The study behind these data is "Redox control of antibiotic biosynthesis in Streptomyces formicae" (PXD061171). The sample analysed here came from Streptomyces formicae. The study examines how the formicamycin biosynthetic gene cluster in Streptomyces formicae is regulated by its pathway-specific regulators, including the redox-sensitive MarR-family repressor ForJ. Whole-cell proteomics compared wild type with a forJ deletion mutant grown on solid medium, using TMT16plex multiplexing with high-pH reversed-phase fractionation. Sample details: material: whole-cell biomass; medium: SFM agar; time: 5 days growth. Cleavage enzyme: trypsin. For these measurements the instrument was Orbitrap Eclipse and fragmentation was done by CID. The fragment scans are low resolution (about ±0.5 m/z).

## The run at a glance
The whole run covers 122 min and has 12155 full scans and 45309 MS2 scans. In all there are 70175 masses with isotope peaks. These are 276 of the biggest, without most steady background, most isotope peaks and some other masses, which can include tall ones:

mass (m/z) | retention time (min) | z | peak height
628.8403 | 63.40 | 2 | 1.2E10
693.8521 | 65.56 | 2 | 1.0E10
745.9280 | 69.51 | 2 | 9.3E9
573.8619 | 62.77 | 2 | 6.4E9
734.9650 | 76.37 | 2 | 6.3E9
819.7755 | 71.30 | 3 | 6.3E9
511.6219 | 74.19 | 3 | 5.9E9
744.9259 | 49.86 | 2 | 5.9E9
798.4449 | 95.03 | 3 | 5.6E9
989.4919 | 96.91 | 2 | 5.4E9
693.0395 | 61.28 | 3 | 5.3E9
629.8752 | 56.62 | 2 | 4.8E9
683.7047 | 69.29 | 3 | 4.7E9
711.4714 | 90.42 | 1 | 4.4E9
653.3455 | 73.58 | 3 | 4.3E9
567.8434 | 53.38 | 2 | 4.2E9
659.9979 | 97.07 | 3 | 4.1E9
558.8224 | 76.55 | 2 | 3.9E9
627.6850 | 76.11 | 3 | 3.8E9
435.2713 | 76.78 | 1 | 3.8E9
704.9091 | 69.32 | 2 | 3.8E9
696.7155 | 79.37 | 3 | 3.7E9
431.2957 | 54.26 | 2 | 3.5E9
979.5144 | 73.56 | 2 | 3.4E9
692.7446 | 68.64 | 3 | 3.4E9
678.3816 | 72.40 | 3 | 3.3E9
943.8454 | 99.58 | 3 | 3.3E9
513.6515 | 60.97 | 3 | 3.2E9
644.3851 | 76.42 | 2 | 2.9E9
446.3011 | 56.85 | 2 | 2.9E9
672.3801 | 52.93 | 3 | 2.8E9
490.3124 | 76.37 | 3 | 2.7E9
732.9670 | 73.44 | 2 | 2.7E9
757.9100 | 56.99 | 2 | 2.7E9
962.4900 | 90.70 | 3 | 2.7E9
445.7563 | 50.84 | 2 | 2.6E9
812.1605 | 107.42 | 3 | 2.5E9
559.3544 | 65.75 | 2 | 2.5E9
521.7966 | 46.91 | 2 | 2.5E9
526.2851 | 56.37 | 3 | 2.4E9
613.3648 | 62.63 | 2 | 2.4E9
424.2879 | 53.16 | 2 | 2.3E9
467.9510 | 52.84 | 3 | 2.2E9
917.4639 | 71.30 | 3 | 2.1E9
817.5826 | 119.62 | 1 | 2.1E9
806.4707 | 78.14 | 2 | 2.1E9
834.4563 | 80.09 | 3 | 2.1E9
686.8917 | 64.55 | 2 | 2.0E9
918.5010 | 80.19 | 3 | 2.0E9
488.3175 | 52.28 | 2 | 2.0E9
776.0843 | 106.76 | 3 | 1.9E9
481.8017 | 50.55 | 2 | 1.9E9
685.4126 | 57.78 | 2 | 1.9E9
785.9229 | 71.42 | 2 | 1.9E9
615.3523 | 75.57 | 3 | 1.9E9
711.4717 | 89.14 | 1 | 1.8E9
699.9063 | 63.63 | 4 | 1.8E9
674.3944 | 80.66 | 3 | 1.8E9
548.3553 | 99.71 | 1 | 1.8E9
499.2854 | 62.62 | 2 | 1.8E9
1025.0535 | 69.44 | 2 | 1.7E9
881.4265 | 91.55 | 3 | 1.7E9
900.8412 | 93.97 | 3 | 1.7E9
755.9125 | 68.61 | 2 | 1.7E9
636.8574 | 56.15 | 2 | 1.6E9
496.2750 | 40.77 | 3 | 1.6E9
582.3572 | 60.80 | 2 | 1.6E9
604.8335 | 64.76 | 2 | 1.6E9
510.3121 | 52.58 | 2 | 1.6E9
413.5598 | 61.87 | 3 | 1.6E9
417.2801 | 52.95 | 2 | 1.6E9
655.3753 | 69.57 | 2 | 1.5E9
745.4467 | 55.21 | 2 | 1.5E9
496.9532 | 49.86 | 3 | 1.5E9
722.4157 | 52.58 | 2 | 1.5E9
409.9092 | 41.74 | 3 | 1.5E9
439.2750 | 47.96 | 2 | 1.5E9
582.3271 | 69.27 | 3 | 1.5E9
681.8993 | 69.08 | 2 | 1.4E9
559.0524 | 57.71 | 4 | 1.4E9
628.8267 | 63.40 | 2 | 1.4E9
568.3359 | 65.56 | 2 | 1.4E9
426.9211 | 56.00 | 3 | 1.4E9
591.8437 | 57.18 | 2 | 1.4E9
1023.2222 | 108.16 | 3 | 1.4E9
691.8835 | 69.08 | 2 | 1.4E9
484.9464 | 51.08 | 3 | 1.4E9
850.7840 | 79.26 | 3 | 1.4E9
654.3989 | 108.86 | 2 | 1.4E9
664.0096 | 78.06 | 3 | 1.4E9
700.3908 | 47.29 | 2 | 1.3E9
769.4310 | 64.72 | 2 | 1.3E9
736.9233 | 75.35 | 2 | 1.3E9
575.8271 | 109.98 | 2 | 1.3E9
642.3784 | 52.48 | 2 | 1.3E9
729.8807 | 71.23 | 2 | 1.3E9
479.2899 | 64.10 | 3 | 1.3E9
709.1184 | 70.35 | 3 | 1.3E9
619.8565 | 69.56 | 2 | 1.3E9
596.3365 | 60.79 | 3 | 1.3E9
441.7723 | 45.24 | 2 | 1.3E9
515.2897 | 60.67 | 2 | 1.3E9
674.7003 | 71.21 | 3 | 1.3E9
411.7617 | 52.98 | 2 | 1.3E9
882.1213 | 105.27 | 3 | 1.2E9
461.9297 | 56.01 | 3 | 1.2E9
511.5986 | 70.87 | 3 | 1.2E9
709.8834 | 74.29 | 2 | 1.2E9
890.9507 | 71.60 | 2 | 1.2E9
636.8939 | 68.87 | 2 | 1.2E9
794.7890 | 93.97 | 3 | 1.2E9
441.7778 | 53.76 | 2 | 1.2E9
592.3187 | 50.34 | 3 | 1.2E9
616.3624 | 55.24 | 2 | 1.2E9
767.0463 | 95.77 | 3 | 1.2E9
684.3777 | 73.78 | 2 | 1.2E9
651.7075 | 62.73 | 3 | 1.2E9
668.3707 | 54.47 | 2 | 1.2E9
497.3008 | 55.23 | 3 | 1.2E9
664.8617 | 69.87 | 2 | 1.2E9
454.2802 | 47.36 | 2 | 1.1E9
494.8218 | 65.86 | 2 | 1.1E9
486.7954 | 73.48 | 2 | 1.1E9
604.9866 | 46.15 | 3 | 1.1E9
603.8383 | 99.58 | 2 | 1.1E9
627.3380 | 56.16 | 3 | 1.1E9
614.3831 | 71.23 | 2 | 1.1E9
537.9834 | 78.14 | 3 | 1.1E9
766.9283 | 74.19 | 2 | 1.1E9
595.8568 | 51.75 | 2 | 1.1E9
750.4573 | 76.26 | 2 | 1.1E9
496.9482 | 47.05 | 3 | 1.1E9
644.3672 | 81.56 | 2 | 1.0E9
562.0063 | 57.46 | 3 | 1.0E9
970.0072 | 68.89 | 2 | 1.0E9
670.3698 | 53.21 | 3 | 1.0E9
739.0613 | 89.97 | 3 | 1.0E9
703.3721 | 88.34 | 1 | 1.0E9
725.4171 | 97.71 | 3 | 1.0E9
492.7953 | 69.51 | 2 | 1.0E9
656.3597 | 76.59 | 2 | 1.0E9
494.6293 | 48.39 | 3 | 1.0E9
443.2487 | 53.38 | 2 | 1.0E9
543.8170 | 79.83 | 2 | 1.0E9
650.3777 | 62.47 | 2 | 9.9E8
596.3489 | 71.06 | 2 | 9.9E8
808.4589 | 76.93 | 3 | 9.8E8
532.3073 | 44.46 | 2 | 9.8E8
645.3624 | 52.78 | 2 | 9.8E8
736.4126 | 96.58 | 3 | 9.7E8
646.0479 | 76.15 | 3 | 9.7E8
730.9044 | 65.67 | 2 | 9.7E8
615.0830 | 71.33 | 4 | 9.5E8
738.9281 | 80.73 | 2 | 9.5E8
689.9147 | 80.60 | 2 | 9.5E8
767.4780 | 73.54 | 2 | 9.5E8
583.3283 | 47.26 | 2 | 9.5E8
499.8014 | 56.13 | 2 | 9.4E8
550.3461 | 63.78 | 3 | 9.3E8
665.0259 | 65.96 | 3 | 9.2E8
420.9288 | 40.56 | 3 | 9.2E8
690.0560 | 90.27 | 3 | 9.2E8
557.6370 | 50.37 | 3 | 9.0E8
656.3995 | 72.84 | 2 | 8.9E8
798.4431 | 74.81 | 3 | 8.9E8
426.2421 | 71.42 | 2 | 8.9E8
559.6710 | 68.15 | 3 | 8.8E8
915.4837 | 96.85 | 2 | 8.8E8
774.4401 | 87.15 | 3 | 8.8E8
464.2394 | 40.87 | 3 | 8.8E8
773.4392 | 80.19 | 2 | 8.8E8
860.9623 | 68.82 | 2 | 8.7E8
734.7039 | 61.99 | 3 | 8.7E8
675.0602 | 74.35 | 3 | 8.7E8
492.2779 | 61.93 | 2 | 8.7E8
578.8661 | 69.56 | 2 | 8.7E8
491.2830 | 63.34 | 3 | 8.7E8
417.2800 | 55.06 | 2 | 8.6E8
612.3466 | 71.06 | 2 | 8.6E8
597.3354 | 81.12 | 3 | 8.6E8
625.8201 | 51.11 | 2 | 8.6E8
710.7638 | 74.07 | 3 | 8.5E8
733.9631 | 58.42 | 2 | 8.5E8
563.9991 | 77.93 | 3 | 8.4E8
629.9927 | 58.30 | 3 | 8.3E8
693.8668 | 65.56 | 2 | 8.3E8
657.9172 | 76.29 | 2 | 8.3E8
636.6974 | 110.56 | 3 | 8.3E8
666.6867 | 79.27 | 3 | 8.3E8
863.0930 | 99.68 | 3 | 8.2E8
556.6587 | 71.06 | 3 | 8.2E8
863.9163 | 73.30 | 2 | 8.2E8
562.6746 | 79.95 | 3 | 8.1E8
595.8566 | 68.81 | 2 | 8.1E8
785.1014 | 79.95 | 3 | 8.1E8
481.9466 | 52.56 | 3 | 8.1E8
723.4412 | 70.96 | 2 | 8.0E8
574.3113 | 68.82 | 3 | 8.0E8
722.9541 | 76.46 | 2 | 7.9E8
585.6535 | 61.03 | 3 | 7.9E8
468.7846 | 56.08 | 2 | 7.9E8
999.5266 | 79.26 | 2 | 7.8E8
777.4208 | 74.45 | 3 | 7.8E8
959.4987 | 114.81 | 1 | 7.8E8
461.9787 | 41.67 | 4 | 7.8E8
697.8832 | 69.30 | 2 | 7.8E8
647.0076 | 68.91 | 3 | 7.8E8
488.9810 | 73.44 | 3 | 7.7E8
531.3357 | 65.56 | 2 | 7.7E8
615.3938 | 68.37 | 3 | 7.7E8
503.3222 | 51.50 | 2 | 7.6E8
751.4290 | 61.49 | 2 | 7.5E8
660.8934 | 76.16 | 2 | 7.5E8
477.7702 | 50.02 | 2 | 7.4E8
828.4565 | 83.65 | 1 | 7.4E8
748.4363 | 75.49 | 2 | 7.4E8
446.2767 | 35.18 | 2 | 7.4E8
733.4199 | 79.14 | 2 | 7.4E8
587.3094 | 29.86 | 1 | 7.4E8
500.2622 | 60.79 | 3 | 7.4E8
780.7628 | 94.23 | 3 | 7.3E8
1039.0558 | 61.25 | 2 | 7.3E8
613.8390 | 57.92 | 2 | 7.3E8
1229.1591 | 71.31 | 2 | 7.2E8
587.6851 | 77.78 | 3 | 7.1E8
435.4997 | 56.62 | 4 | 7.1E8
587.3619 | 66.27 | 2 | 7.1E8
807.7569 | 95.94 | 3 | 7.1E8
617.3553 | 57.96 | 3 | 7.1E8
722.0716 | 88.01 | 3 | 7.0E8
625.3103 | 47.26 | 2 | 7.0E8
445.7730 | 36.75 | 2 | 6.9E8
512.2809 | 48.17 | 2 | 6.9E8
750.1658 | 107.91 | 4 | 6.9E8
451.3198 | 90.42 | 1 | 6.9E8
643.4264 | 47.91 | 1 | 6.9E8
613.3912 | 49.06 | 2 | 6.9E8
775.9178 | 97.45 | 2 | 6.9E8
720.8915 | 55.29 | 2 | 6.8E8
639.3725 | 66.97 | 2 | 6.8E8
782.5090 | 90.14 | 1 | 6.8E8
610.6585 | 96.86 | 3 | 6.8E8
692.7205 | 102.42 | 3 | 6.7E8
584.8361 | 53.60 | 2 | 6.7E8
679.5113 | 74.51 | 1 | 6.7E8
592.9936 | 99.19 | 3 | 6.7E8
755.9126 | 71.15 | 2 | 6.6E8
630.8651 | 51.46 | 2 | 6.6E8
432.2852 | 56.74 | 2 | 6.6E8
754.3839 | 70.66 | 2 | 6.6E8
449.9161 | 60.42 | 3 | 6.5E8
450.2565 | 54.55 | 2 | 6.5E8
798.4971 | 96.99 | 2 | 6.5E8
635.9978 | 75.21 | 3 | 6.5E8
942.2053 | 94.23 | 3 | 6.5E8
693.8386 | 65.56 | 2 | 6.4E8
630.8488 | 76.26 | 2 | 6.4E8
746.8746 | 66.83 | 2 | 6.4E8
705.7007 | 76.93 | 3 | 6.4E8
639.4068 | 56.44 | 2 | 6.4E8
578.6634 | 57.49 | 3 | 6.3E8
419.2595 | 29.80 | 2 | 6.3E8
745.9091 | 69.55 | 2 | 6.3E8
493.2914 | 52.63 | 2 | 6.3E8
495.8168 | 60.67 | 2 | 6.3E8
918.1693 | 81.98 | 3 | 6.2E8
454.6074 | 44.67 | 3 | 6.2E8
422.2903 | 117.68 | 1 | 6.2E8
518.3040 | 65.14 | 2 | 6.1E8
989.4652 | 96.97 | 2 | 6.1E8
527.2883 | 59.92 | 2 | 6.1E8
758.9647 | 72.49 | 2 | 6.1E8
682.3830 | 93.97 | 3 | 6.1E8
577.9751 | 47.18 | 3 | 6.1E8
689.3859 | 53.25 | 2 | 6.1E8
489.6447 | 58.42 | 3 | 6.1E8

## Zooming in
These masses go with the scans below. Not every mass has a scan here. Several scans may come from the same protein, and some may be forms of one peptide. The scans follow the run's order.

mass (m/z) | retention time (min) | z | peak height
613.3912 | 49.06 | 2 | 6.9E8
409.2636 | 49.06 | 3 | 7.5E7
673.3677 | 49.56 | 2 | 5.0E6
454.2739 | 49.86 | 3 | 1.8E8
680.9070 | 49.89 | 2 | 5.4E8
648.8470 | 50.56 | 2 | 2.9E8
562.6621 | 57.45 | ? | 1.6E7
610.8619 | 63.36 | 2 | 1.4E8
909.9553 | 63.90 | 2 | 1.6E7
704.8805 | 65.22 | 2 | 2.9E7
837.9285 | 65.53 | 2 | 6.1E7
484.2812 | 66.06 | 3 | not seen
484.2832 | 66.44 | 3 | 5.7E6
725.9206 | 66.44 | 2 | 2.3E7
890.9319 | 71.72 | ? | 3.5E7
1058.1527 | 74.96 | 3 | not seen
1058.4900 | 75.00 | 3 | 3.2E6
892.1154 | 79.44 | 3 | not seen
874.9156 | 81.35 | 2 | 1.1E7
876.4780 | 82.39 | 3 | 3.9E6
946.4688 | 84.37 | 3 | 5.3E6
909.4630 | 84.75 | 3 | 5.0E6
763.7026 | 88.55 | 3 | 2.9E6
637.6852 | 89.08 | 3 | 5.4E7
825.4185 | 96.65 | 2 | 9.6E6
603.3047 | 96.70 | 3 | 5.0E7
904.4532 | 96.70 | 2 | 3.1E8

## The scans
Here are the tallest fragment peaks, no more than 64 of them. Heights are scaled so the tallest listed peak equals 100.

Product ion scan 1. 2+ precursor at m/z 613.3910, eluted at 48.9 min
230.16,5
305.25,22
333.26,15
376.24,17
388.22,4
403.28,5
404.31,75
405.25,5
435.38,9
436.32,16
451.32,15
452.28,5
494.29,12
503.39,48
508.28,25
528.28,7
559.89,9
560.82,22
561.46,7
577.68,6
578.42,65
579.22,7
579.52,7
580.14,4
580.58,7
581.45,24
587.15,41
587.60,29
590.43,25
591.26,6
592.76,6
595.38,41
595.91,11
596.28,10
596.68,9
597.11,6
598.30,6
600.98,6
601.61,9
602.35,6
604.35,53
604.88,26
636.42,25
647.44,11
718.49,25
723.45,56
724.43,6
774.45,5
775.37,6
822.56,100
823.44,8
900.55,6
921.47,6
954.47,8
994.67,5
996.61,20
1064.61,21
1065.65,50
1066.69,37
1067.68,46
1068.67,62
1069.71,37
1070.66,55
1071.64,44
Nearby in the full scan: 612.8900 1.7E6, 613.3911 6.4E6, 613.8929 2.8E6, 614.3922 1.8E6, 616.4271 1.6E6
Interpreted peaks:
a1	376.24
b1	404.31
b1 iso1	405.25
y1	451.32
y1 iso1	452.28
b2	503.39
y2	508.28
y3-H2O	561.46
b3	590.43
b3 iso1	591.26
p-H2O(2+)	604.35
y4	636.42
b4	647.44
b5	718.49
y5	723.45
y5 iso1	724.43
b6	775.37
y6	822.56
y6 iso1	823.44
Sequence: [TMTpro]-VVSGAGK[TMTpro]
Confidence in the match: confident, 99%
Source protein: Amine oxidase (KY5_6313, A0A291QHY4)

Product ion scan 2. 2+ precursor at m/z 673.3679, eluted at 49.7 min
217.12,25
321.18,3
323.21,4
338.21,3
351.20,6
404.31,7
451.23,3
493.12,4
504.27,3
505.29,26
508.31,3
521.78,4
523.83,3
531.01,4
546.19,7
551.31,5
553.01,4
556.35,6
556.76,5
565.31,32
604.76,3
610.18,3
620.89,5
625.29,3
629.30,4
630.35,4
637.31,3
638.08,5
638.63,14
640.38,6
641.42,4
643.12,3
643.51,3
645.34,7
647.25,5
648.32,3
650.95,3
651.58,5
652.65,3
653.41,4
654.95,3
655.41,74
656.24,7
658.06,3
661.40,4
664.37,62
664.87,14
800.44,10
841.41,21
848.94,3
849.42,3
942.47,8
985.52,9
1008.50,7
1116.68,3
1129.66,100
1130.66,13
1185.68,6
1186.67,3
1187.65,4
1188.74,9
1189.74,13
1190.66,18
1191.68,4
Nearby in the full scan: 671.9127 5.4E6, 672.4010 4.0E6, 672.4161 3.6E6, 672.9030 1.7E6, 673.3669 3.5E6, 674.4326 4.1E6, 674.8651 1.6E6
Interpreted peaks:
y2	217.12
b1	404.31
b2	505.29
y6	546.19
y7-H2O	629.30
y7	647.25
p-H2O(2+)	664.37
b5	800.44
y9	841.41
y10	942.47
b7	985.52
b9	1129.66
b9 iso1	1130.66
Sequence: [TMTpro]-VTPPTGQGSPT
Confidence in the match: confident, 99%
Source protein: Amine oxidase (KY5_6313, A0A291QHY4)

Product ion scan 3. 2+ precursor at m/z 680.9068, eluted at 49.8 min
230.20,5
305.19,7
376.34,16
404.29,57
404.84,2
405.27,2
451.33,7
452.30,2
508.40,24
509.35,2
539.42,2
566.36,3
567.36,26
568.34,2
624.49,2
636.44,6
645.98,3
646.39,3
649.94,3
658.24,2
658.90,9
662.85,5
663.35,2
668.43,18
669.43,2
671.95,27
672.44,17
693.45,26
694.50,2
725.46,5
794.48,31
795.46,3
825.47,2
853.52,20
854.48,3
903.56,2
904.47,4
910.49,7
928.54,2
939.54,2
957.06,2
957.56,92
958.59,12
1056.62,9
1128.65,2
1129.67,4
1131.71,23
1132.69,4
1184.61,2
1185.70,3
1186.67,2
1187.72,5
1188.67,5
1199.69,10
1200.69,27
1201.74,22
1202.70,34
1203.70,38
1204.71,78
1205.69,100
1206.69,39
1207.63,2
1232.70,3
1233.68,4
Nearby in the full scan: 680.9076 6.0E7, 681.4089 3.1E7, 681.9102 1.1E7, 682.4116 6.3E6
Interpreted peaks:
a1	376.34
b1	404.29
y1	451.33
y1 iso1	452.30
y2	508.40
y2 iso1	509.35
a2	539.42
b2	567.36
b2 iso1	568.34
y3	636.44
b3	668.43
b3 iso1	669.43
p-H2O(2+)	671.95
y4	693.45
y4 iso1	694.50
b4	725.46
y5	794.48
y5 iso1	795.46
b5	853.52
b5 iso1	854.48
b6	910.49
y6-H2O	939.54
y6	957.56
y6 iso1	958.59
Sequence: [TMTpro]-VYTGQGK[TMTpro]
Confidence in the match: confident, 99%
Source protein: Amine oxidase (KY5_6313, A0A291QHY4)

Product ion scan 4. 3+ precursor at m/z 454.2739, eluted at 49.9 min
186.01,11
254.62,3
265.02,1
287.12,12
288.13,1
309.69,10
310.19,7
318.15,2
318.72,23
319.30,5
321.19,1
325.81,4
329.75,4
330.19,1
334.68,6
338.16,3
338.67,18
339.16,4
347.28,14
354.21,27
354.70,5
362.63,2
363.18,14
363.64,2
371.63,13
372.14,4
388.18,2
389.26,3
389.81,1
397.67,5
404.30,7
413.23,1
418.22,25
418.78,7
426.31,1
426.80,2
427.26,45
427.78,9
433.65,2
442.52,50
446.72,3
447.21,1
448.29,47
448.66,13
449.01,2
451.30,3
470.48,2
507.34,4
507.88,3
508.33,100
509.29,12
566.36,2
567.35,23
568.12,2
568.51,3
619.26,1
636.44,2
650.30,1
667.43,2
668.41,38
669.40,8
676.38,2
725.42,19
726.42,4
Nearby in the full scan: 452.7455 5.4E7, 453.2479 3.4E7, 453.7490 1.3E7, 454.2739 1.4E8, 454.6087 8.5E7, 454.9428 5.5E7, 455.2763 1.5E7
The same neutral mass as scan 3, at another charge and at about the same time. Recurring here: scan 3's b1, b2, b3, b4, y1, y2 and y3.
Interpreted peaks:
y3(2+)	318.72
y4(2+)	347.28
b4-H2O(2+)	354.21
b4(2+)	363.18
y5(2+)	397.67
b1	404.30
b5-H2O(2+)	418.22
b5(2+)	427.26
p-H2O(3+)	448.29
y1	451.30
y2	508.33
y2 iso1	509.29
b2	567.35
y3	636.44
b3	668.41
b3 iso1	669.40
b4	725.42
b4 iso1	726.42
Sequence: [TMTpro]-VYTGQGK[TMTpro]
Confidence in the match: confident, 99%
Source protein: Amine oxidase (KY5_6313, A0A291QHY4)

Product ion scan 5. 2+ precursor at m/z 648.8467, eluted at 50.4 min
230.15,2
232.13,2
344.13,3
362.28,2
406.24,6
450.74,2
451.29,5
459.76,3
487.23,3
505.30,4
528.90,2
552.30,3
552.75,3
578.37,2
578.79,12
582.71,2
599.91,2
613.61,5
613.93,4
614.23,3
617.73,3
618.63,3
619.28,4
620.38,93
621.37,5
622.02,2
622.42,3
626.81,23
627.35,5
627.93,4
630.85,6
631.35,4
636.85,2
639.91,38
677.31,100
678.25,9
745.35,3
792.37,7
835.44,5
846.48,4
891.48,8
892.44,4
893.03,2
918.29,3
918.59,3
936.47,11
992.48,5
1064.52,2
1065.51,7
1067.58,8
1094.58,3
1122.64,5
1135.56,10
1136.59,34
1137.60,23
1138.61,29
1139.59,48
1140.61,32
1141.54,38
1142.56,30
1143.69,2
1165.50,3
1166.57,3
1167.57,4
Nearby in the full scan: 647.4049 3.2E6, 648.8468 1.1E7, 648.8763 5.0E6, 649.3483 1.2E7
Interpreted peaks:
y2-NH3	344.13
b1	406.24
b2-H2O	487.23
b2	505.30
b3 or y5	620.38
p-H2O(2+)	639.91
y6	677.31
y6 iso1	678.25
y7	792.37
b6	835.44
y8	891.48
y8 iso1	892.44
b7-H2O	918.59
b7	936.47
a8	1094.58
b8	1122.64
Sequence: [TMTpro]-TVDGGTTWR
Confidence in the match: confident, 99%
Source protein: Amine oxidase (KY5_6313, A0A291QHY4)

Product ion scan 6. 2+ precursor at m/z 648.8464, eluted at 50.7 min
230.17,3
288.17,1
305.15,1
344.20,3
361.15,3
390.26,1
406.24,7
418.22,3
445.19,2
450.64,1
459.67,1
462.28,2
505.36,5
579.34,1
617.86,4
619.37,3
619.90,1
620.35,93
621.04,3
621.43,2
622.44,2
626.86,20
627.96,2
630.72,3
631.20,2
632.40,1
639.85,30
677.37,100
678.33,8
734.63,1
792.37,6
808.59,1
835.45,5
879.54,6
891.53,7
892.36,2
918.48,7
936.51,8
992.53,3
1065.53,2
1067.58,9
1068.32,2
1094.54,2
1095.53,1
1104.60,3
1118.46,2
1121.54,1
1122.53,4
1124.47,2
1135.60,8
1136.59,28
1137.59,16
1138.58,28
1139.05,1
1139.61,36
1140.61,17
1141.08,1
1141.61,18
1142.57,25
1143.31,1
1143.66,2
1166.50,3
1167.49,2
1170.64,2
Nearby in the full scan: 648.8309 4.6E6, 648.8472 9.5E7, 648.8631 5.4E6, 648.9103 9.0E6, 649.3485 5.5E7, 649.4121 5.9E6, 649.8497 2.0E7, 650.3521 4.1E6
Same precursor as scan 5 and at about the same time. The peaks in common include that scan's b1, b2, b6, b7, b8, y6, y7 and y8.
Interpreted peaks:
y2-NH3	344.20
y2	361.15
b1	406.24
y3	462.28
b2	505.36
y5 or b3	620.35
p-H2O(2+)	639.85
y6	677.37
y6 iso1	678.33
y7	792.37
b6	835.45
y8	891.53
y8 iso1	892.36
b7-H2O	918.48
b7	936.51
a8	1094.54
b8-H2O	1104.60
b8	1122.53
Sequence: [TMTpro]-TVDGGTTWR
Confidence in the match: confident, 99%
Source protein: Amine oxidase (KY5_6313, A0A291QHY4)

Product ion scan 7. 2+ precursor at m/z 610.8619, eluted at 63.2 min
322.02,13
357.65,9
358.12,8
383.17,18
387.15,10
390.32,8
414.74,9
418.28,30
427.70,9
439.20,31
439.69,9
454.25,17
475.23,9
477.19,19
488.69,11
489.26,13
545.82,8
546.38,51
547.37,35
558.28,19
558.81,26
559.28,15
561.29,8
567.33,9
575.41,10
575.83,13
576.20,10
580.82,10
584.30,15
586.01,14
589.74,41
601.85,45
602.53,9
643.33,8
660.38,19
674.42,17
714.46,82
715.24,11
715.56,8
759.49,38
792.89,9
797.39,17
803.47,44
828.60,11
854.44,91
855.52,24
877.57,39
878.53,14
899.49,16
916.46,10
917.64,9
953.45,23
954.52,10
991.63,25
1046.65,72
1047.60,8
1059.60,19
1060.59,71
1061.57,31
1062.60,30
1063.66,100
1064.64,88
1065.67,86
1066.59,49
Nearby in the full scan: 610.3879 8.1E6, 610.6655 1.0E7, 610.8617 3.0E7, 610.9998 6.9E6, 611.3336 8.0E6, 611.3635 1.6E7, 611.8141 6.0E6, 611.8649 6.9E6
Interpreted peaks:
y3-NH3	358.12
a1	390.32
b1	418.28
y5	561.29
p-H2O(2+)	601.85
b3	660.38
y6	674.42
b4	759.49
y7	803.47
b5-H2O	828.60
b6-H2O	899.49
b7	1046.65
b7 iso1	1047.60
Sequence: [TMTpro]-IEIVSAER
Confidence in the match: confident, 99%
Source protein: CCA tRNA nucleotidyltransferase (J4032_36510, A0ABY3WUC4)

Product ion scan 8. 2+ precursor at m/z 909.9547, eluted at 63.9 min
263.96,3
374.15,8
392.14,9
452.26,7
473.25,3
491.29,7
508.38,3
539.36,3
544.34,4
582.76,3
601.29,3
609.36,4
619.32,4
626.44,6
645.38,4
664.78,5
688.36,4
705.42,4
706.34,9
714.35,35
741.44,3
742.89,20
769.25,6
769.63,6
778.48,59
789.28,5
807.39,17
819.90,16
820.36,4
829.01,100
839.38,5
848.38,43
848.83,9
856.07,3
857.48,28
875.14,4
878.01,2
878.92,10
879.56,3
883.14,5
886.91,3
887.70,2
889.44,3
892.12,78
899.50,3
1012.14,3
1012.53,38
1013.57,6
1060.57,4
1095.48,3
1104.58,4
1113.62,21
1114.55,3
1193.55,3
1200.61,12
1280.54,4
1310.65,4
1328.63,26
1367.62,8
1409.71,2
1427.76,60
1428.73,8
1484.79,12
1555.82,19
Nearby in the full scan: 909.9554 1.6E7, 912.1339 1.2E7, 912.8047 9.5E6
Interpreted peaks:
y5-H2O	374.15
y5	392.14
b1	452.26
y6-H2O	473.25
y6	491.29
b2	539.36
y7-H2O	601.29
b3-NH3	609.36
y7	619.32
b3	626.44
y8-H2O	688.36
y8	706.34
b4	741.44
y9-H2O	789.28
y9	807.39
b6	899.50
b7	1012.53
b7 iso1	1013.57
y12-H2O	1060.57
b8-H2O	1095.48
b8	1113.62
b8 iso1	1114.55
y13	1193.55
b9	1200.61
y14	1280.54
b10-H2O	1310.65
b10	1328.63
y15	1367.62
b11-H2O	1409.71
b11	1427.76
b11 iso1	1428.73
b12	1484.79
b13	1555.82
Sequence: [TMTpro]-FSSDGTITSQVGATGS
Confidence in the match: confident, 99%
Source protein: Amine oxidase (KY5_6313, A0A291QHY4)

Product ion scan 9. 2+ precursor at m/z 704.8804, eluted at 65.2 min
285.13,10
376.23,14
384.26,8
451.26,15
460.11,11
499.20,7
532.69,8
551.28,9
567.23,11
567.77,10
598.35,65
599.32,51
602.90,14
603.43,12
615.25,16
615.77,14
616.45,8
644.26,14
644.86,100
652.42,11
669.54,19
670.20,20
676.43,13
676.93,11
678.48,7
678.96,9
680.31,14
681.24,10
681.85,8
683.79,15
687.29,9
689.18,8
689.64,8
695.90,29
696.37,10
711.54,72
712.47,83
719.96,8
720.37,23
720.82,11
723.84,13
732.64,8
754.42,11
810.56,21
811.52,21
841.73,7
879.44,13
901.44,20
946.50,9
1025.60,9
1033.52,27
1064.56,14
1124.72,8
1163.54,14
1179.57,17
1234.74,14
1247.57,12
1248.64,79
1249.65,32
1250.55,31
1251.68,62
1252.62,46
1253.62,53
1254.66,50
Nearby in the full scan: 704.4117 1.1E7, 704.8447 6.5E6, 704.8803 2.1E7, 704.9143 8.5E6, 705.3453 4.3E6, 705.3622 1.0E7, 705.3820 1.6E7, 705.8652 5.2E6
Interpreted peaks:
b1	376.23
a3	598.35
p-H2O(2+)	695.90
b4	754.42
b5	901.44
y7	946.50
y8	1033.52
b6	1064.56
b7	1163.54
b8	1234.74
Sequence: [TMTpro]-ASYQFYVAR
Confidence in the match: probable, 90%
Source protein: Putative esterase (KY5_3426c, A0A291QAG9)

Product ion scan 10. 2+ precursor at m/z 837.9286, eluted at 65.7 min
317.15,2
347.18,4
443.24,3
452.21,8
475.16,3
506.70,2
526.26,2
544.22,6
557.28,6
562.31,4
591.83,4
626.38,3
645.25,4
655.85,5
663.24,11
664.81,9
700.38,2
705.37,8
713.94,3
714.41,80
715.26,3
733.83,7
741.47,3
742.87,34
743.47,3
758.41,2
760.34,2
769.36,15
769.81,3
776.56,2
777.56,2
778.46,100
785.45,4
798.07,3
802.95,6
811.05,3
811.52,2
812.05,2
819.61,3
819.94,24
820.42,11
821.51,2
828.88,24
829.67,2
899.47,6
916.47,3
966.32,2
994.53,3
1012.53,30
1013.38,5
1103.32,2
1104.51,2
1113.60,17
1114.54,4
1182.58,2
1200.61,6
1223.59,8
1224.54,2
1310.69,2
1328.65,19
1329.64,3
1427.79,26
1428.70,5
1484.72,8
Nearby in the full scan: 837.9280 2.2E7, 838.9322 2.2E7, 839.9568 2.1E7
Against scan 8, this peptide measures about 144.05 Da lighter. Shared peaks include scan 8's b4, b6, b7, b8, b9, b10, b11 and b12. Moved by the same mass: scan 8's y6 to 347.18 (y4 here), y7 to 475.16 (y5 here), y8 to 562.31 (y6 here), y9 to 663.24 (y7 here), y15 to 1223.59 (y13 here).
Interpreted peaks:
y4	347.18
b1	452.21
y5	475.16
y6-H2O	544.22
y6	562.31
b3	626.38
y7-H2O	645.25
y7	663.24
b4	741.47
y8-H2O	758.41
p-H2O(2+)	828.88
b6	899.47
y10-H2O	916.47
b7-H2O	994.53
b7	1012.53
b7 iso1	1013.38
b8	1113.60
b8 iso1	1114.54
b9-H2O	1182.58
b9	1200.61
y13	1223.59
y13 iso1	1224.54
b10-H2O	1310.69
b10	1328.65
b10 iso1	1329.64
b11	1427.79
b11 iso1	1428.70
b12	1484.72
Sequence: [TMTpro]-FSSDGTITSQVGAT
Confidence in the match: confident, 99%
Source protein: Amine oxidase (KY5_6313, A0A291QHY4)

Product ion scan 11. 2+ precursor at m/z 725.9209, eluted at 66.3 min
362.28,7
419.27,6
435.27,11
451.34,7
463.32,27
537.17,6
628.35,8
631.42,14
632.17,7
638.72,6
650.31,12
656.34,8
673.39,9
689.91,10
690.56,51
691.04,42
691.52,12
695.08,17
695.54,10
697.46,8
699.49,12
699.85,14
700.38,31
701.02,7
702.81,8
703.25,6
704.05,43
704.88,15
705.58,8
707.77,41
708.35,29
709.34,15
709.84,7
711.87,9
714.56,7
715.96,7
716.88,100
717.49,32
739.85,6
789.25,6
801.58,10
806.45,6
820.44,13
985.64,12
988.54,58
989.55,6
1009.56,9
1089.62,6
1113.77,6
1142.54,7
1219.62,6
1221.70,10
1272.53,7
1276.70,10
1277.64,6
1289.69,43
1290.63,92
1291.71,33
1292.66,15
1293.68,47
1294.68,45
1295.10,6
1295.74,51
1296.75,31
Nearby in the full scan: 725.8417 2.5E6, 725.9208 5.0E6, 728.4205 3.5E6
Interpreted peaks:
b1	362.28
a2	435.27
b2	463.32
y4	537.17
b4	631.42
y5	650.31
p-H2O(2+)	716.88
b6	801.58
y7	820.44
b8	985.64
y9	988.54
y9 iso1	989.55
y10	1089.62
b9	1113.77
b10	1276.70
b10 iso1	1277.64
Sequence: [TMTpro]-GTPALGLAQYR
Confidence in the match: confident, 99%
Source protein: Glycosyl hydrolase family 109 protein (KY5_0521, A0A291Q1E4)

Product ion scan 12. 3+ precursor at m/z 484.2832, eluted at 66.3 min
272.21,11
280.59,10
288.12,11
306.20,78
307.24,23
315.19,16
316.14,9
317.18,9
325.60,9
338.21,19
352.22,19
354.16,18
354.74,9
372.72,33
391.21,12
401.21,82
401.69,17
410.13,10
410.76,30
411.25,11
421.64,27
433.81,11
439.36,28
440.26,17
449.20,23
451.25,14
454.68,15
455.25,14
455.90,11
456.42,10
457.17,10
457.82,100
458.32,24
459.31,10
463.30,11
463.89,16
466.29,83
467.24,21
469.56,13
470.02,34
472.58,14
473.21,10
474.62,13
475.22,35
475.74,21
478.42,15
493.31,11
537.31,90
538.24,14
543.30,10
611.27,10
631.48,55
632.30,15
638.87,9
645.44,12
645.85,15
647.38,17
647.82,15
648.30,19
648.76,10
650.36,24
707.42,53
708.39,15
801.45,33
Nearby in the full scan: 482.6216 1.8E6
The same neutral mass as scan 11, in a different charge state and at about the same time. Recurring here: that scan's b2, b4, b6, y4 and y5.
Interpreted peaks:
y2	338.21
y6(2+)	354.16
b5(2+)	372.72
b6(2+)	401.21
y7(2+)	410.76
b7(2+)	457.82
b2	463.30
y3	466.29
y3 iso1	467.24
b8(2+)	493.31
y4	537.31
y4 iso1	538.24
b4	631.48
b4 iso1	632.30
b10(2+)	638.87
y5	650.36
y6	707.42
y6 iso1	708.39
b6	801.45
Sequence: [TMTpro]-GTPALGLAQYR
Confidence in the match: confident, 99%
Source protein: Glycosyl hydrolase family 109 protein (KY5_0521, A0A291Q1E4)

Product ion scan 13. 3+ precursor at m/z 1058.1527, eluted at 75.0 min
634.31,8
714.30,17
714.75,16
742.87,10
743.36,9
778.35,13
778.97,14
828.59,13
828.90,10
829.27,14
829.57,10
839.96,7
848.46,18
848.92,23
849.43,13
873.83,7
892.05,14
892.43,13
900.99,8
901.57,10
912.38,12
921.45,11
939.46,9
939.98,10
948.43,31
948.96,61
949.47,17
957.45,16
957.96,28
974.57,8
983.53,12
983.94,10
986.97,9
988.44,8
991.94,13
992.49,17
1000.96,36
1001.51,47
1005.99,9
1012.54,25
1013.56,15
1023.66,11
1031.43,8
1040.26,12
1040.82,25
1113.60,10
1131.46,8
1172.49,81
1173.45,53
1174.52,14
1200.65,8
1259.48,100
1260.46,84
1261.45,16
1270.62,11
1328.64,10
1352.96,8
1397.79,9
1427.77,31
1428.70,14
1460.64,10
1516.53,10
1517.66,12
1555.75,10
Relative to scan 8, this peptide measures about 1353.54 Da heavier. Shared peaks include that scan's b7, b8, b9, b10, b11 and b13.
Interpreted peaks:
y6	634.31
b14(2+)	829.27
b15-H2O(2+)	848.46
y17(2+)	873.83
b16-H2O(2+)	892.05
b16(2+)	900.99
y8	912.38
b17-H2O(2+)	948.43
b17(2+)	957.45
y19(2+)	986.97
b18(2+)	1001.51
b7	1012.54
b7 iso1	1013.56
b8	1113.60
b20(2+)	1131.46
y10	1172.49
y10 iso1	1173.45
b9	1200.65
y11	1259.48
y11 iso1	1260.46
b10	1328.64
y27-NH3(2+)	1352.96
b11	1427.77
b11 iso1	1428.70
y14	1516.53
b13	1555.75
Sequence: [TMTpro]-FSSDGTITSQVGATGSLSPYDYDGGDDR
Confidence in the match: probable, 90%
Source protein: Amine oxidase (KY5_6313, A0A291QHY4)

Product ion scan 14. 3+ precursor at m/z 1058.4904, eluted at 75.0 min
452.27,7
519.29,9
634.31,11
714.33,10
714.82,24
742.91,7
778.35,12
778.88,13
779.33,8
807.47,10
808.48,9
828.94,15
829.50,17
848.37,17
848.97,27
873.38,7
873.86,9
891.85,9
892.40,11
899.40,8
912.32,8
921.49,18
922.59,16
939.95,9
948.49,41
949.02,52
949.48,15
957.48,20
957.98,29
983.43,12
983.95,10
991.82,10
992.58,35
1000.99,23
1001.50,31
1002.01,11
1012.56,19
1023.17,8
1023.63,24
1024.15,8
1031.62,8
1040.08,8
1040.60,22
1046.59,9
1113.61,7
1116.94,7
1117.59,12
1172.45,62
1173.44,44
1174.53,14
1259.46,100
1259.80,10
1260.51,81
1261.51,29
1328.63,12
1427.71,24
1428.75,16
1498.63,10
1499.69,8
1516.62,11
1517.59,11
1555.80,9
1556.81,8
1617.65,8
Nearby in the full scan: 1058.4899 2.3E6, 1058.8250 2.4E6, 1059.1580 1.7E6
Interpreted peaks:
b1	452.27
y5	519.29
y6	634.31
b12(2+)	742.91
b14(2+)	828.94
y17(2+)	873.86
b6	899.40
y8	912.32
b17-H2O(2+)	948.49
b17(2+)	957.98
b18(2+)	1001.50
b7	1012.56
b19-H2O(2+)	1040.60
b8	1113.61
y10	1172.45
y10 iso1	1173.44
y11	1259.46
b10	1328.63
b11	1427.71
b11 iso1	1428.75
y14	1516.62
y14 iso1	1517.59
b13	1555.80
b13 iso1	1556.81
y15	1617.65
Sequence: [TMTpro]-FSSDGTITSQVGATGSLSPYDYDGGDDR picked at isotope +1
Confidence in the match: probable, 90%
Source protein: Amine oxidase (KY5_6313, A0A291QHY4)

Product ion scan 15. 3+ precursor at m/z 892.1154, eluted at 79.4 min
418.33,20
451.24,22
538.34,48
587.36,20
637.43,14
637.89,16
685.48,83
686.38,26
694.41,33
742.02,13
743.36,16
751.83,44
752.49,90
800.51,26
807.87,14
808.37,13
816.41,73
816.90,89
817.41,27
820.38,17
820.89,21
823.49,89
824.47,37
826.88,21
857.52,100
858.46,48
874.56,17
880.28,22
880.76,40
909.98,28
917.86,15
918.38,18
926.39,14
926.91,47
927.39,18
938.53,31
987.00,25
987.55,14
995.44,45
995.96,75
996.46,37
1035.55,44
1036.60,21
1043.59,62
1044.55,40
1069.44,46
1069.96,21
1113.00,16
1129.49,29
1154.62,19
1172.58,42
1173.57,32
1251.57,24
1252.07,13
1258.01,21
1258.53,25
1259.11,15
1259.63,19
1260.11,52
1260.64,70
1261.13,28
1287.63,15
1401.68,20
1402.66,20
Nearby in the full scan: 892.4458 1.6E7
Interpreted peaks:
b1	418.33
y1	451.24
y2	538.34
b8(2+)	637.43
y3	685.48
y3 iso1	686.38
b3 or b9(2+)	694.41
y10(2+) or b10(2+)	751.83
y4	800.51
b11-NH3(2+) or b11-H2O(2+)	807.87
b11(2+)	816.90
y11(2+)	820.89
b4	823.49
b4 iso1	824.47
y5	857.52
y5 iso1	858.46
y13(2+)	926.91
b14(2+)	995.96
b6	1035.55
b6 iso1	1036.60
y6	1043.59
y6 iso1	1044.55
b15(2+)	1069.44
b16(2+)	1113.00
y16(2+)	1129.49
b7-H2O or y7-H2O	1154.62
y7 or b7	1172.58
y8	1287.63
y9	1401.68
y9 iso1	1402.66
Sequence: [TMTpro]-IYIEPDHTNDEWGDFSK[TMTpro]
Confidence in the match: confident, 99%
Source protein: Glycosyl hydrolase family 109 protein (KY5_0521, A0A291Q1E4)

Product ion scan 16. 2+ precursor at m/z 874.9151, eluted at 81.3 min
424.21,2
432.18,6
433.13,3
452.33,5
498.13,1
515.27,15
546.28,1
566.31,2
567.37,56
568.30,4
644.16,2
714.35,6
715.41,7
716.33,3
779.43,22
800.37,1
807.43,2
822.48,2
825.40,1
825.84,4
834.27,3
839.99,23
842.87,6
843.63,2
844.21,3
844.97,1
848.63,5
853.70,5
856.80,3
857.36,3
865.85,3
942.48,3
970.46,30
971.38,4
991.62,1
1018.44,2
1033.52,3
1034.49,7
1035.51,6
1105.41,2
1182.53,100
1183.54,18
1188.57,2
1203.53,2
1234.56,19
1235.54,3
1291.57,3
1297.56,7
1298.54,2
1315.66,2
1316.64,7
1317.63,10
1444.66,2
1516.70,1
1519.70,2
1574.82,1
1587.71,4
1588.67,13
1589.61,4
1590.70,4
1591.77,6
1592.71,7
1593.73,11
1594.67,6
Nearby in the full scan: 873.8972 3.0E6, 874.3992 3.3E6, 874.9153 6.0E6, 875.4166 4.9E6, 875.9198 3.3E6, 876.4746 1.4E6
Interpreted peaks:
b1	452.33
y4	515.27
b2	567.37
b2 iso1	568.30
b4	779.43
p-H2O(2+)	865.85
b5	942.48
y7	970.46
y7 iso1	971.38
y9	1182.53
y9 iso1	1183.54
b7	1234.56
b7 iso1	1235.54
b8	1291.57
y10	1297.56
y10 iso1	1298.54
b10	1574.82
Sequence: [TMTpro]-FDPDYYEGPWR
Confidence in the match: confident, 99%
Source protein: Glycosyl hydrolase family 109 protein (KY5_0521, A0A291Q1E4)

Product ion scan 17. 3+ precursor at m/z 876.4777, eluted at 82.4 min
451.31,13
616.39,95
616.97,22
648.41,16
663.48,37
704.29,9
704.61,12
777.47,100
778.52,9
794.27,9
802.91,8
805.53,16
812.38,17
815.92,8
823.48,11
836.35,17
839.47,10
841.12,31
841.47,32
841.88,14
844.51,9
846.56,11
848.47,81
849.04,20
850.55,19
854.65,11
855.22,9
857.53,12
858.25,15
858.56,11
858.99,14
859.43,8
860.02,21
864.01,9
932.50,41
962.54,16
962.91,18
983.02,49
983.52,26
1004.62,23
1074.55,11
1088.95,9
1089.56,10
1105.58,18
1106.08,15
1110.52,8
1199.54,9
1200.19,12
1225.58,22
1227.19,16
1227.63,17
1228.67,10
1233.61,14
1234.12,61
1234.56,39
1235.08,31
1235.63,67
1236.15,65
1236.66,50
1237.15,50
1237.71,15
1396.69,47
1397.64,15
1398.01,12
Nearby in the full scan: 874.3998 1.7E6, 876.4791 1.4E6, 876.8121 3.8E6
Interpreted peaks:
y1	451.31
y8(2+)	616.39
y3	663.48
b4	704.29
b12(2+)	812.38
y12(2+)	848.47
b6	932.50
y14(2+)	962.91
b15(2+)	983.02
y6	1004.62
b17(2+)	1089.56
y17(2+)	1105.58
b10	1396.69
b10 iso1	1397.64
Sequence: [TMTpro]-LGNDLDFTTDARPEDVLK[TMTpro]
Confidence in the match: probable, 90%
Source protein: CCA tRNA nucleotidyltransferase (J4032_36510, A0ABY3WUC4)

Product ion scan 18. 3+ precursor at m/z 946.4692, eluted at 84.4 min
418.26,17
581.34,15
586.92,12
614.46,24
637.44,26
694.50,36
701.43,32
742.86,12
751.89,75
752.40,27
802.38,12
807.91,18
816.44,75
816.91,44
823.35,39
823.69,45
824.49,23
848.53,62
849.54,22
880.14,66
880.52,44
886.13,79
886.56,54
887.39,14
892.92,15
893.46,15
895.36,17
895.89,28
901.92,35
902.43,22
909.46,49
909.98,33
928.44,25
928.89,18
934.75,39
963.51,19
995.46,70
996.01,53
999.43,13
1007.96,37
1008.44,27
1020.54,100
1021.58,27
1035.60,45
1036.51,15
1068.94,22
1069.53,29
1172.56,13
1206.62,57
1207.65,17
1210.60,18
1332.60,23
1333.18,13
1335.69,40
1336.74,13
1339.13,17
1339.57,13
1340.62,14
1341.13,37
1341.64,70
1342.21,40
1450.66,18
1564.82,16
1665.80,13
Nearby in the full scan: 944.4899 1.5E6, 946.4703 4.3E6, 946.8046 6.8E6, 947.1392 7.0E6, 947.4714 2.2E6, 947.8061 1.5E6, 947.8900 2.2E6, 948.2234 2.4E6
Compared with scan 15, the neutral mass is about 163.06 Da heavier. The peaks in common include scan 15's b1, b6, b8(2+), b11(2+) and b14(2+). Moved by the same mass: that scan's y1 to 614.46 (y2 here), y2 to 701.43 (y3 here), y3 to 848.53 (y4 here), y4 to 963.51 (y5 here), y5 to 1020.54 (y6 here).
Interpreted peaks:
b1	418.26
b2	581.34
b7(2+)	586.92
y2	614.46
b8(2+)	637.44
b3 or b9(2+)	694.50
y3	701.43
b10-H2O(2+)	742.86
b10(2+)	751.89
b11(2+)	816.44
y4	848.53
y4 iso1	849.54
b17(3+)	886.13
y12-H2O(2+)	892.92
y12(2+)	901.92
b12(2+)	909.46
b13-H2O(2+)	928.89
y5	963.51
b14(2+)	995.46
y14(2+)	1007.96
y6	1020.54
y6 iso1	1021.58
b6	1035.60
b6 iso1	1036.51
b15(2+)	1068.94
b7	1172.56
y7	1206.62
y7 iso1	1207.65
y17(2+)	1210.60
y8	1335.69
y8 iso1	1336.74
y9	1450.66
y10	1564.82
y11	1665.80
Sequence: [TMTpro]-IYIEPDHTNDEWGDFSK[TMTpro]Y
Confidence in the match: confident, 99%
Source protein: Glycosyl hydrolase family 109 protein (KY5_0521, A0A291Q1E4)

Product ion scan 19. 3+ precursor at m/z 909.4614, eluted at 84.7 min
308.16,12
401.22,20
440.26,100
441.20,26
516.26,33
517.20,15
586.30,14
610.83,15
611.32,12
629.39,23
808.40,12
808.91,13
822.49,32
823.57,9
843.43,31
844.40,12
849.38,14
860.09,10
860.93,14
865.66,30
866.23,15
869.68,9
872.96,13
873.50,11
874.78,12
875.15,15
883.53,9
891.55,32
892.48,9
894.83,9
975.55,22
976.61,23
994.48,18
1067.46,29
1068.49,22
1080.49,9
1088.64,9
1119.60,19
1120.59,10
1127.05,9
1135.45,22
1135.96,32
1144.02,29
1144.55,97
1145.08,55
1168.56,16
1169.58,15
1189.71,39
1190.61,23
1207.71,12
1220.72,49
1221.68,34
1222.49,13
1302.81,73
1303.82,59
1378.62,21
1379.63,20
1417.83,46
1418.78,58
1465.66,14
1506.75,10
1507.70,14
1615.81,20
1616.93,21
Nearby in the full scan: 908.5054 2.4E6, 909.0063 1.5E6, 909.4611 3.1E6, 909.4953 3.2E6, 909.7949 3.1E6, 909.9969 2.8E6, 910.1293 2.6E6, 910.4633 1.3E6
Interpreted peaks:
y5	440.26
y5 iso1	441.20
b5	822.49
b5 iso1	823.57
y9-H2O	849.38
b14(2+)	872.96
b6-H2O	891.55
b6-H2O iso1	892.48
b16(2+)	994.48
b18(2+)	1080.49
b8	1119.60
b8 iso1	1120.59
b19(2+)	1144.55
b9	1220.72
b9 iso1	1221.68
a11	1417.83
y15	1506.75
Sequence: [TMTpro]-DVTAMSPLTPQDLAN[Deamidated]QNGQPPLGG
Confidence in the match: unlikely, 30%
Alternative assignments: [TMTpro]-DVTAMSPLTPQDLANQN[Deamidated]GQPPLGG [unlikely, 20%]
Source protein: Amine oxidase (KY5_6313, A0A291QHY4), if the peptide is right

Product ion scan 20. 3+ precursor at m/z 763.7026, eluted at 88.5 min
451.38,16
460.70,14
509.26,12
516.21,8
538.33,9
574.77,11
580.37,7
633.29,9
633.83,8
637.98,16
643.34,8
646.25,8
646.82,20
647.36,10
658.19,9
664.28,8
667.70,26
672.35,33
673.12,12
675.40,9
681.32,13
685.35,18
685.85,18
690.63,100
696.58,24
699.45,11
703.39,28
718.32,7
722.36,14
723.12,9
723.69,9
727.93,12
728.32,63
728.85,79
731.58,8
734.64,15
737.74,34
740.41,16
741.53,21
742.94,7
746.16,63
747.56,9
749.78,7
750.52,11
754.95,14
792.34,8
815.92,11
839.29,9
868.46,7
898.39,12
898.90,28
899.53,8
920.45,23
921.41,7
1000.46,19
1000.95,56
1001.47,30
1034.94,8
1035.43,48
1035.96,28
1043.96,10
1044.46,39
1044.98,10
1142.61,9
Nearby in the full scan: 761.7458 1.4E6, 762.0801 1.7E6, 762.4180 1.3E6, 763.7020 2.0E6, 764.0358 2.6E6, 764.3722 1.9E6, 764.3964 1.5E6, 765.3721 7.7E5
Interpreted peaks:
b3-H2O	646.25
b3	664.28
y12(2+)	685.35
b10(2+)	741.53
y13(2+)	749.78
b4	792.34
b12(2+)	898.39
b5	920.45
b5 iso1	921.41
b14(2+)	1000.95
b15(2+)	1043.96
y9	1044.46
Sequence: [TMTpro]-DEDQQPMPVHWQGFSLA
Confidence in the match: probable, 90%
Source protein: Amine oxidase (KY5_6313, A0A291QHY4)

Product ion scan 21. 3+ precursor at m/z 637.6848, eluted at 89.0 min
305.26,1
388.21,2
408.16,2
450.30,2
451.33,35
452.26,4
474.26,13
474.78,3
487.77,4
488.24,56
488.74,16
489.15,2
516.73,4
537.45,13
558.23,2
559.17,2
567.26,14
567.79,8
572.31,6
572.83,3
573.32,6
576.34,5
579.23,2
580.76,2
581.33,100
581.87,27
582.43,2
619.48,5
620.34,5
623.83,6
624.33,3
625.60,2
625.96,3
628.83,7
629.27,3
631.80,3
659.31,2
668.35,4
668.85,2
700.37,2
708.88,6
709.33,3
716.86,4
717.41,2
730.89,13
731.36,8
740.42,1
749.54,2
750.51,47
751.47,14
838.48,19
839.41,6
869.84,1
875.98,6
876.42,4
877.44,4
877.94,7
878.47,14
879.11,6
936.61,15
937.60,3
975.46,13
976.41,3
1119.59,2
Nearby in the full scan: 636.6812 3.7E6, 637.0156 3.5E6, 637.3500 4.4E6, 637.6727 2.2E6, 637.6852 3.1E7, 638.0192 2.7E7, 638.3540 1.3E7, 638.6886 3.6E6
Interpreted peaks:
y1	451.33
y1 iso1	452.26
b6(2+)	488.24
y5(2+)	537.45
b7-H2O(2+)	572.31
b3	576.34
b7(2+)	581.33
y2-H2O	619.48
y7(2+)	668.35
b9(2+)	730.89
y3	750.51
y3 iso1	751.47
b5	838.48
b5 iso1	839.41
y4	936.61
y4 iso1	937.60
b6	975.46
b6 iso1	976.41
Sequence: [TMTpro]-AAEFDHWLWK[TMTpro]
Confidence in the match: confident, 99%
Source protein: Glycosyl hydrolase family 109 protein (KY5_0521, A0A291Q1E4)

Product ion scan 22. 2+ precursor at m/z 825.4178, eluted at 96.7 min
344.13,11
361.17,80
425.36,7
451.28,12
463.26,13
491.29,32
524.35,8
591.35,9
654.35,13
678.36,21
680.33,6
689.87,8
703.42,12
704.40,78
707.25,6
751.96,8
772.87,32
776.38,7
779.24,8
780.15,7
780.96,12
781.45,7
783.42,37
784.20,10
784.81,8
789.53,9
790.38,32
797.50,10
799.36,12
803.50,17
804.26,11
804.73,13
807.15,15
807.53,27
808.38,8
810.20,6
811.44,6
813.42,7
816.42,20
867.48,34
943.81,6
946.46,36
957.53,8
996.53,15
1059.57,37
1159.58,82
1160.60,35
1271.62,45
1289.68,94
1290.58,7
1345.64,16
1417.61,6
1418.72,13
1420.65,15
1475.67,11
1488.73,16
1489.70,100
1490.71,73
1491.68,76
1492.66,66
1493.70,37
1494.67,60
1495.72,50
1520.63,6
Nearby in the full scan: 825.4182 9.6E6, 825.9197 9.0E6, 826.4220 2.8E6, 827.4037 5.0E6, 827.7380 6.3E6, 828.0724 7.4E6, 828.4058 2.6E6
Interpreted peaks:
y2	361.17
y6-H2O(2+)	425.36
a1	463.26
b1	491.29
y4	591.35
b2	654.35
y5	704.40
b3	783.42
p-H2O(2+)	816.42
y6	867.48
b4	946.46
y7	996.53
b5	1059.57
y8	1159.58
b7-H2O	1271.62
b7	1289.68
b7 iso1	1290.58
b8	1475.67
Sequence: [TMTpro]-WYEYITEWR
Confidence in the match: confident, 99%
Source protein: Amine oxidase (KY5_6313, A0A291QHY4)

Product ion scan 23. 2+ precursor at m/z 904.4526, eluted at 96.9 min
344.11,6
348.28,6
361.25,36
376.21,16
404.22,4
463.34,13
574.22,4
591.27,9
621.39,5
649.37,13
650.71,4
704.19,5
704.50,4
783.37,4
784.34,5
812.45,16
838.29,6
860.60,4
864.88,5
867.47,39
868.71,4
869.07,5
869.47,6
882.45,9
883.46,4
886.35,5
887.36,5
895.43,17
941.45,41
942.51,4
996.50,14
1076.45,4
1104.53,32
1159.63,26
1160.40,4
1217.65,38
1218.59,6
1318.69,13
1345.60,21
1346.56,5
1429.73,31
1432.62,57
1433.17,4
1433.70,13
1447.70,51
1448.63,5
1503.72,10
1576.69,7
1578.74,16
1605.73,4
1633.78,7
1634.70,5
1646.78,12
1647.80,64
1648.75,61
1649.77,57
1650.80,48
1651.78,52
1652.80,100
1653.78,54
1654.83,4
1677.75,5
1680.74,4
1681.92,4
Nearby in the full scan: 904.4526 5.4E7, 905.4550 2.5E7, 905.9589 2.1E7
Relative to scan 22, this peptide measures about 158.07 Da heavier. The peaks in common include that scan's y2, y4, y5, y6, y7 and y8. Shifted by that mass: that scan's b1 to 649.37 (b3 here), b2 to 812.45 (b4 here), b3 to 941.45 (b5 here), b4 to 1104.53 (b6 here), b5 to 1217.65 (b7 here).
Interpreted peaks:
a1	348.28
y2	361.25
b1	376.21
b2	463.34
y4-NH3	574.22
y4	591.27
a3	621.39
b3	649.37
y5	704.50
b4	812.45
y6	867.47
p-H2O(2+)	895.43
b5	941.45
b5 iso1	942.51
y7	996.50
b6	1104.53
y8	1159.63
b7	1217.65
b7 iso1	1218.59
b8	1318.69
y9	1345.60
y9 iso1	1346.56
b9-H2O	1429.73
y10	1432.62
b9	1447.70
b9 iso1	1448.63
a10	1605.73
b10	1633.78
b10 iso1	1634.70
Sequence: [TMTpro]-ASWYEYITEWR
Confidence in the match: confident, 99%
Source protein: Amine oxidase (KY5_6313, A0A291QHY4)

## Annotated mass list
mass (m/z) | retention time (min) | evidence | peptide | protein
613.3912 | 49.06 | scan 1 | [TMTpro]-VVSGAGK[TMTpro] | Amine oxidase (A0A291QHY4)
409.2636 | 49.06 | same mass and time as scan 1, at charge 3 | [TMTpro]-VVSGAGK[TMTpro] | Amine oxidase (A0A291QHY4)
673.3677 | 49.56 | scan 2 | [TMTpro]-VTPPTGQGSPT | Amine oxidase (A0A291QHY4)
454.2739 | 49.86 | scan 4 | [TMTpro]-VYTGQGK[TMTpro] | Amine oxidase (A0A291QHY4)
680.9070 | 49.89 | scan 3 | [TMTpro]-VYTGQGK[TMTpro] | Amine oxidase (A0A291QHY4)
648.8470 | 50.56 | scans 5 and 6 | [TMTpro]-TVDGGTTWR | Amine oxidase (A0A291QHY4)
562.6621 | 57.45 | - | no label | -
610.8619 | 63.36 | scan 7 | [TMTpro]-IEIVSAER | CCA tRNA nucleotidyltransferase (A0ABY3WUC4)
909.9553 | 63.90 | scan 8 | [TMTpro]-FSSDGTITSQVGATGS | Amine oxidase (A0A291QHY4)
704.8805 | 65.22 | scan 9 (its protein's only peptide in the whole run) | [TMTpro]-ASYQFYVAR | Putative esterase (A0A291QAG9) (rests on one peptide)
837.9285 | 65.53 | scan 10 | [TMTpro]-FSSDGTITSQVGAT | Amine oxidase (A0A291QHY4)
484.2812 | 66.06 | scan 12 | [TMTpro]-GTPALGLAQYR | Glycosyl hydrolase family 109 protein (A0A291Q1E4)
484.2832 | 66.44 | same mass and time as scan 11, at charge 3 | [TMTpro]-GTPALGLAQYR | Glycosyl hydrolase family 109 protein (A0A291Q1E4)
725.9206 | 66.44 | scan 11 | [TMTpro]-GTPALGLAQYR | Glycosyl hydrolase family 109 protein (A0A291Q1E4)
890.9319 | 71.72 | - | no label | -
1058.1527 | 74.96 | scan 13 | [TMTpro]-FSSDGTITSQVGATGSLSPYDYDGGDDR | Amine oxidase (A0A291QHY4)
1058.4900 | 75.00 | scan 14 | [TMTpro]-FSSDGTITSQVGATGSLSPYDYDGGDDR picked at isotope +1 | Amine oxidase (A0A291QHY4)
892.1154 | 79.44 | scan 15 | [TMTpro]-IYIEPDHTNDEWGDFSK[TMTpro] | Glycosyl hydrolase family 109 protein (A0A291Q1E4)
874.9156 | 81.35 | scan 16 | [TMTpro]-FDPDYYEGPWR | Glycosyl hydrolase family 109 protein (A0A291Q1E4)
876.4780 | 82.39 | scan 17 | [TMTpro]-LGNDLDFTTDARPEDVLK[TMTpro] | CCA tRNA nucleotidyltransferase (A0ABY3WUC4)
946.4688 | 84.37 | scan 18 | [TMTpro]-IYIEPDHTNDEWGDFSK[TMTpro]Y | Glycosyl hydrolase family 109 protein (A0A291Q1E4)
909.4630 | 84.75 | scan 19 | [TMTpro]-DVTAMSPLTPQDLAN[Deamidated]QNGQPPLGG (only a guess) | Amine oxidase (A0A291QHY4), if the peptide is right
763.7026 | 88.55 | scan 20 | [TMTpro]-DEDQQPMPVHWQGFSLA | Amine oxidase (A0A291QHY4)
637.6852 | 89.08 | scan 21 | [TMTpro]-AAEFDHWLWK[TMTpro] | Glycosyl hydrolase family 109 protein (A0A291Q1E4)
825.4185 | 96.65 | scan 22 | [TMTpro]-WYEYITEWR | Amine oxidase (A0A291QHY4)
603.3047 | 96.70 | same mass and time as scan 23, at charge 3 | [TMTpro]-ASWYEYITEWR | Amine oxidase (A0A291QHY4)
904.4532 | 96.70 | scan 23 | [TMTpro]-ASWYEYITEWR | Amine oxidase (A0A291QHY4)

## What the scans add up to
- Scans 1, 2, 3, 4, 5, 6, 8, 10, 13, 14, 20, 22 and 23: 10 peptides of Amine oxidase (KY5_6313, A0A291QHY4). These scans cover residues 59-67, 180-186, 196-234, 276-286, 310-316 and 397-413 of its 439 residues. Scan 19 may belong here too.
- Scans 7 and 17: 2 peptides of CCA tRNA nucleotidyltransferase (J4032_36510, A0ABY3WUC4). These scans cover residues 59-76 and 221-228 of its 488 residues.
- Scans 11, 12, 15, 16, 18 and 21: 5 peptides of Glycosyl hydrolase family 109 protein (KY5_0521, A0A291Q1E4). These scans cover residues 248-258, 297-307 and 372-399 of its 481 residues.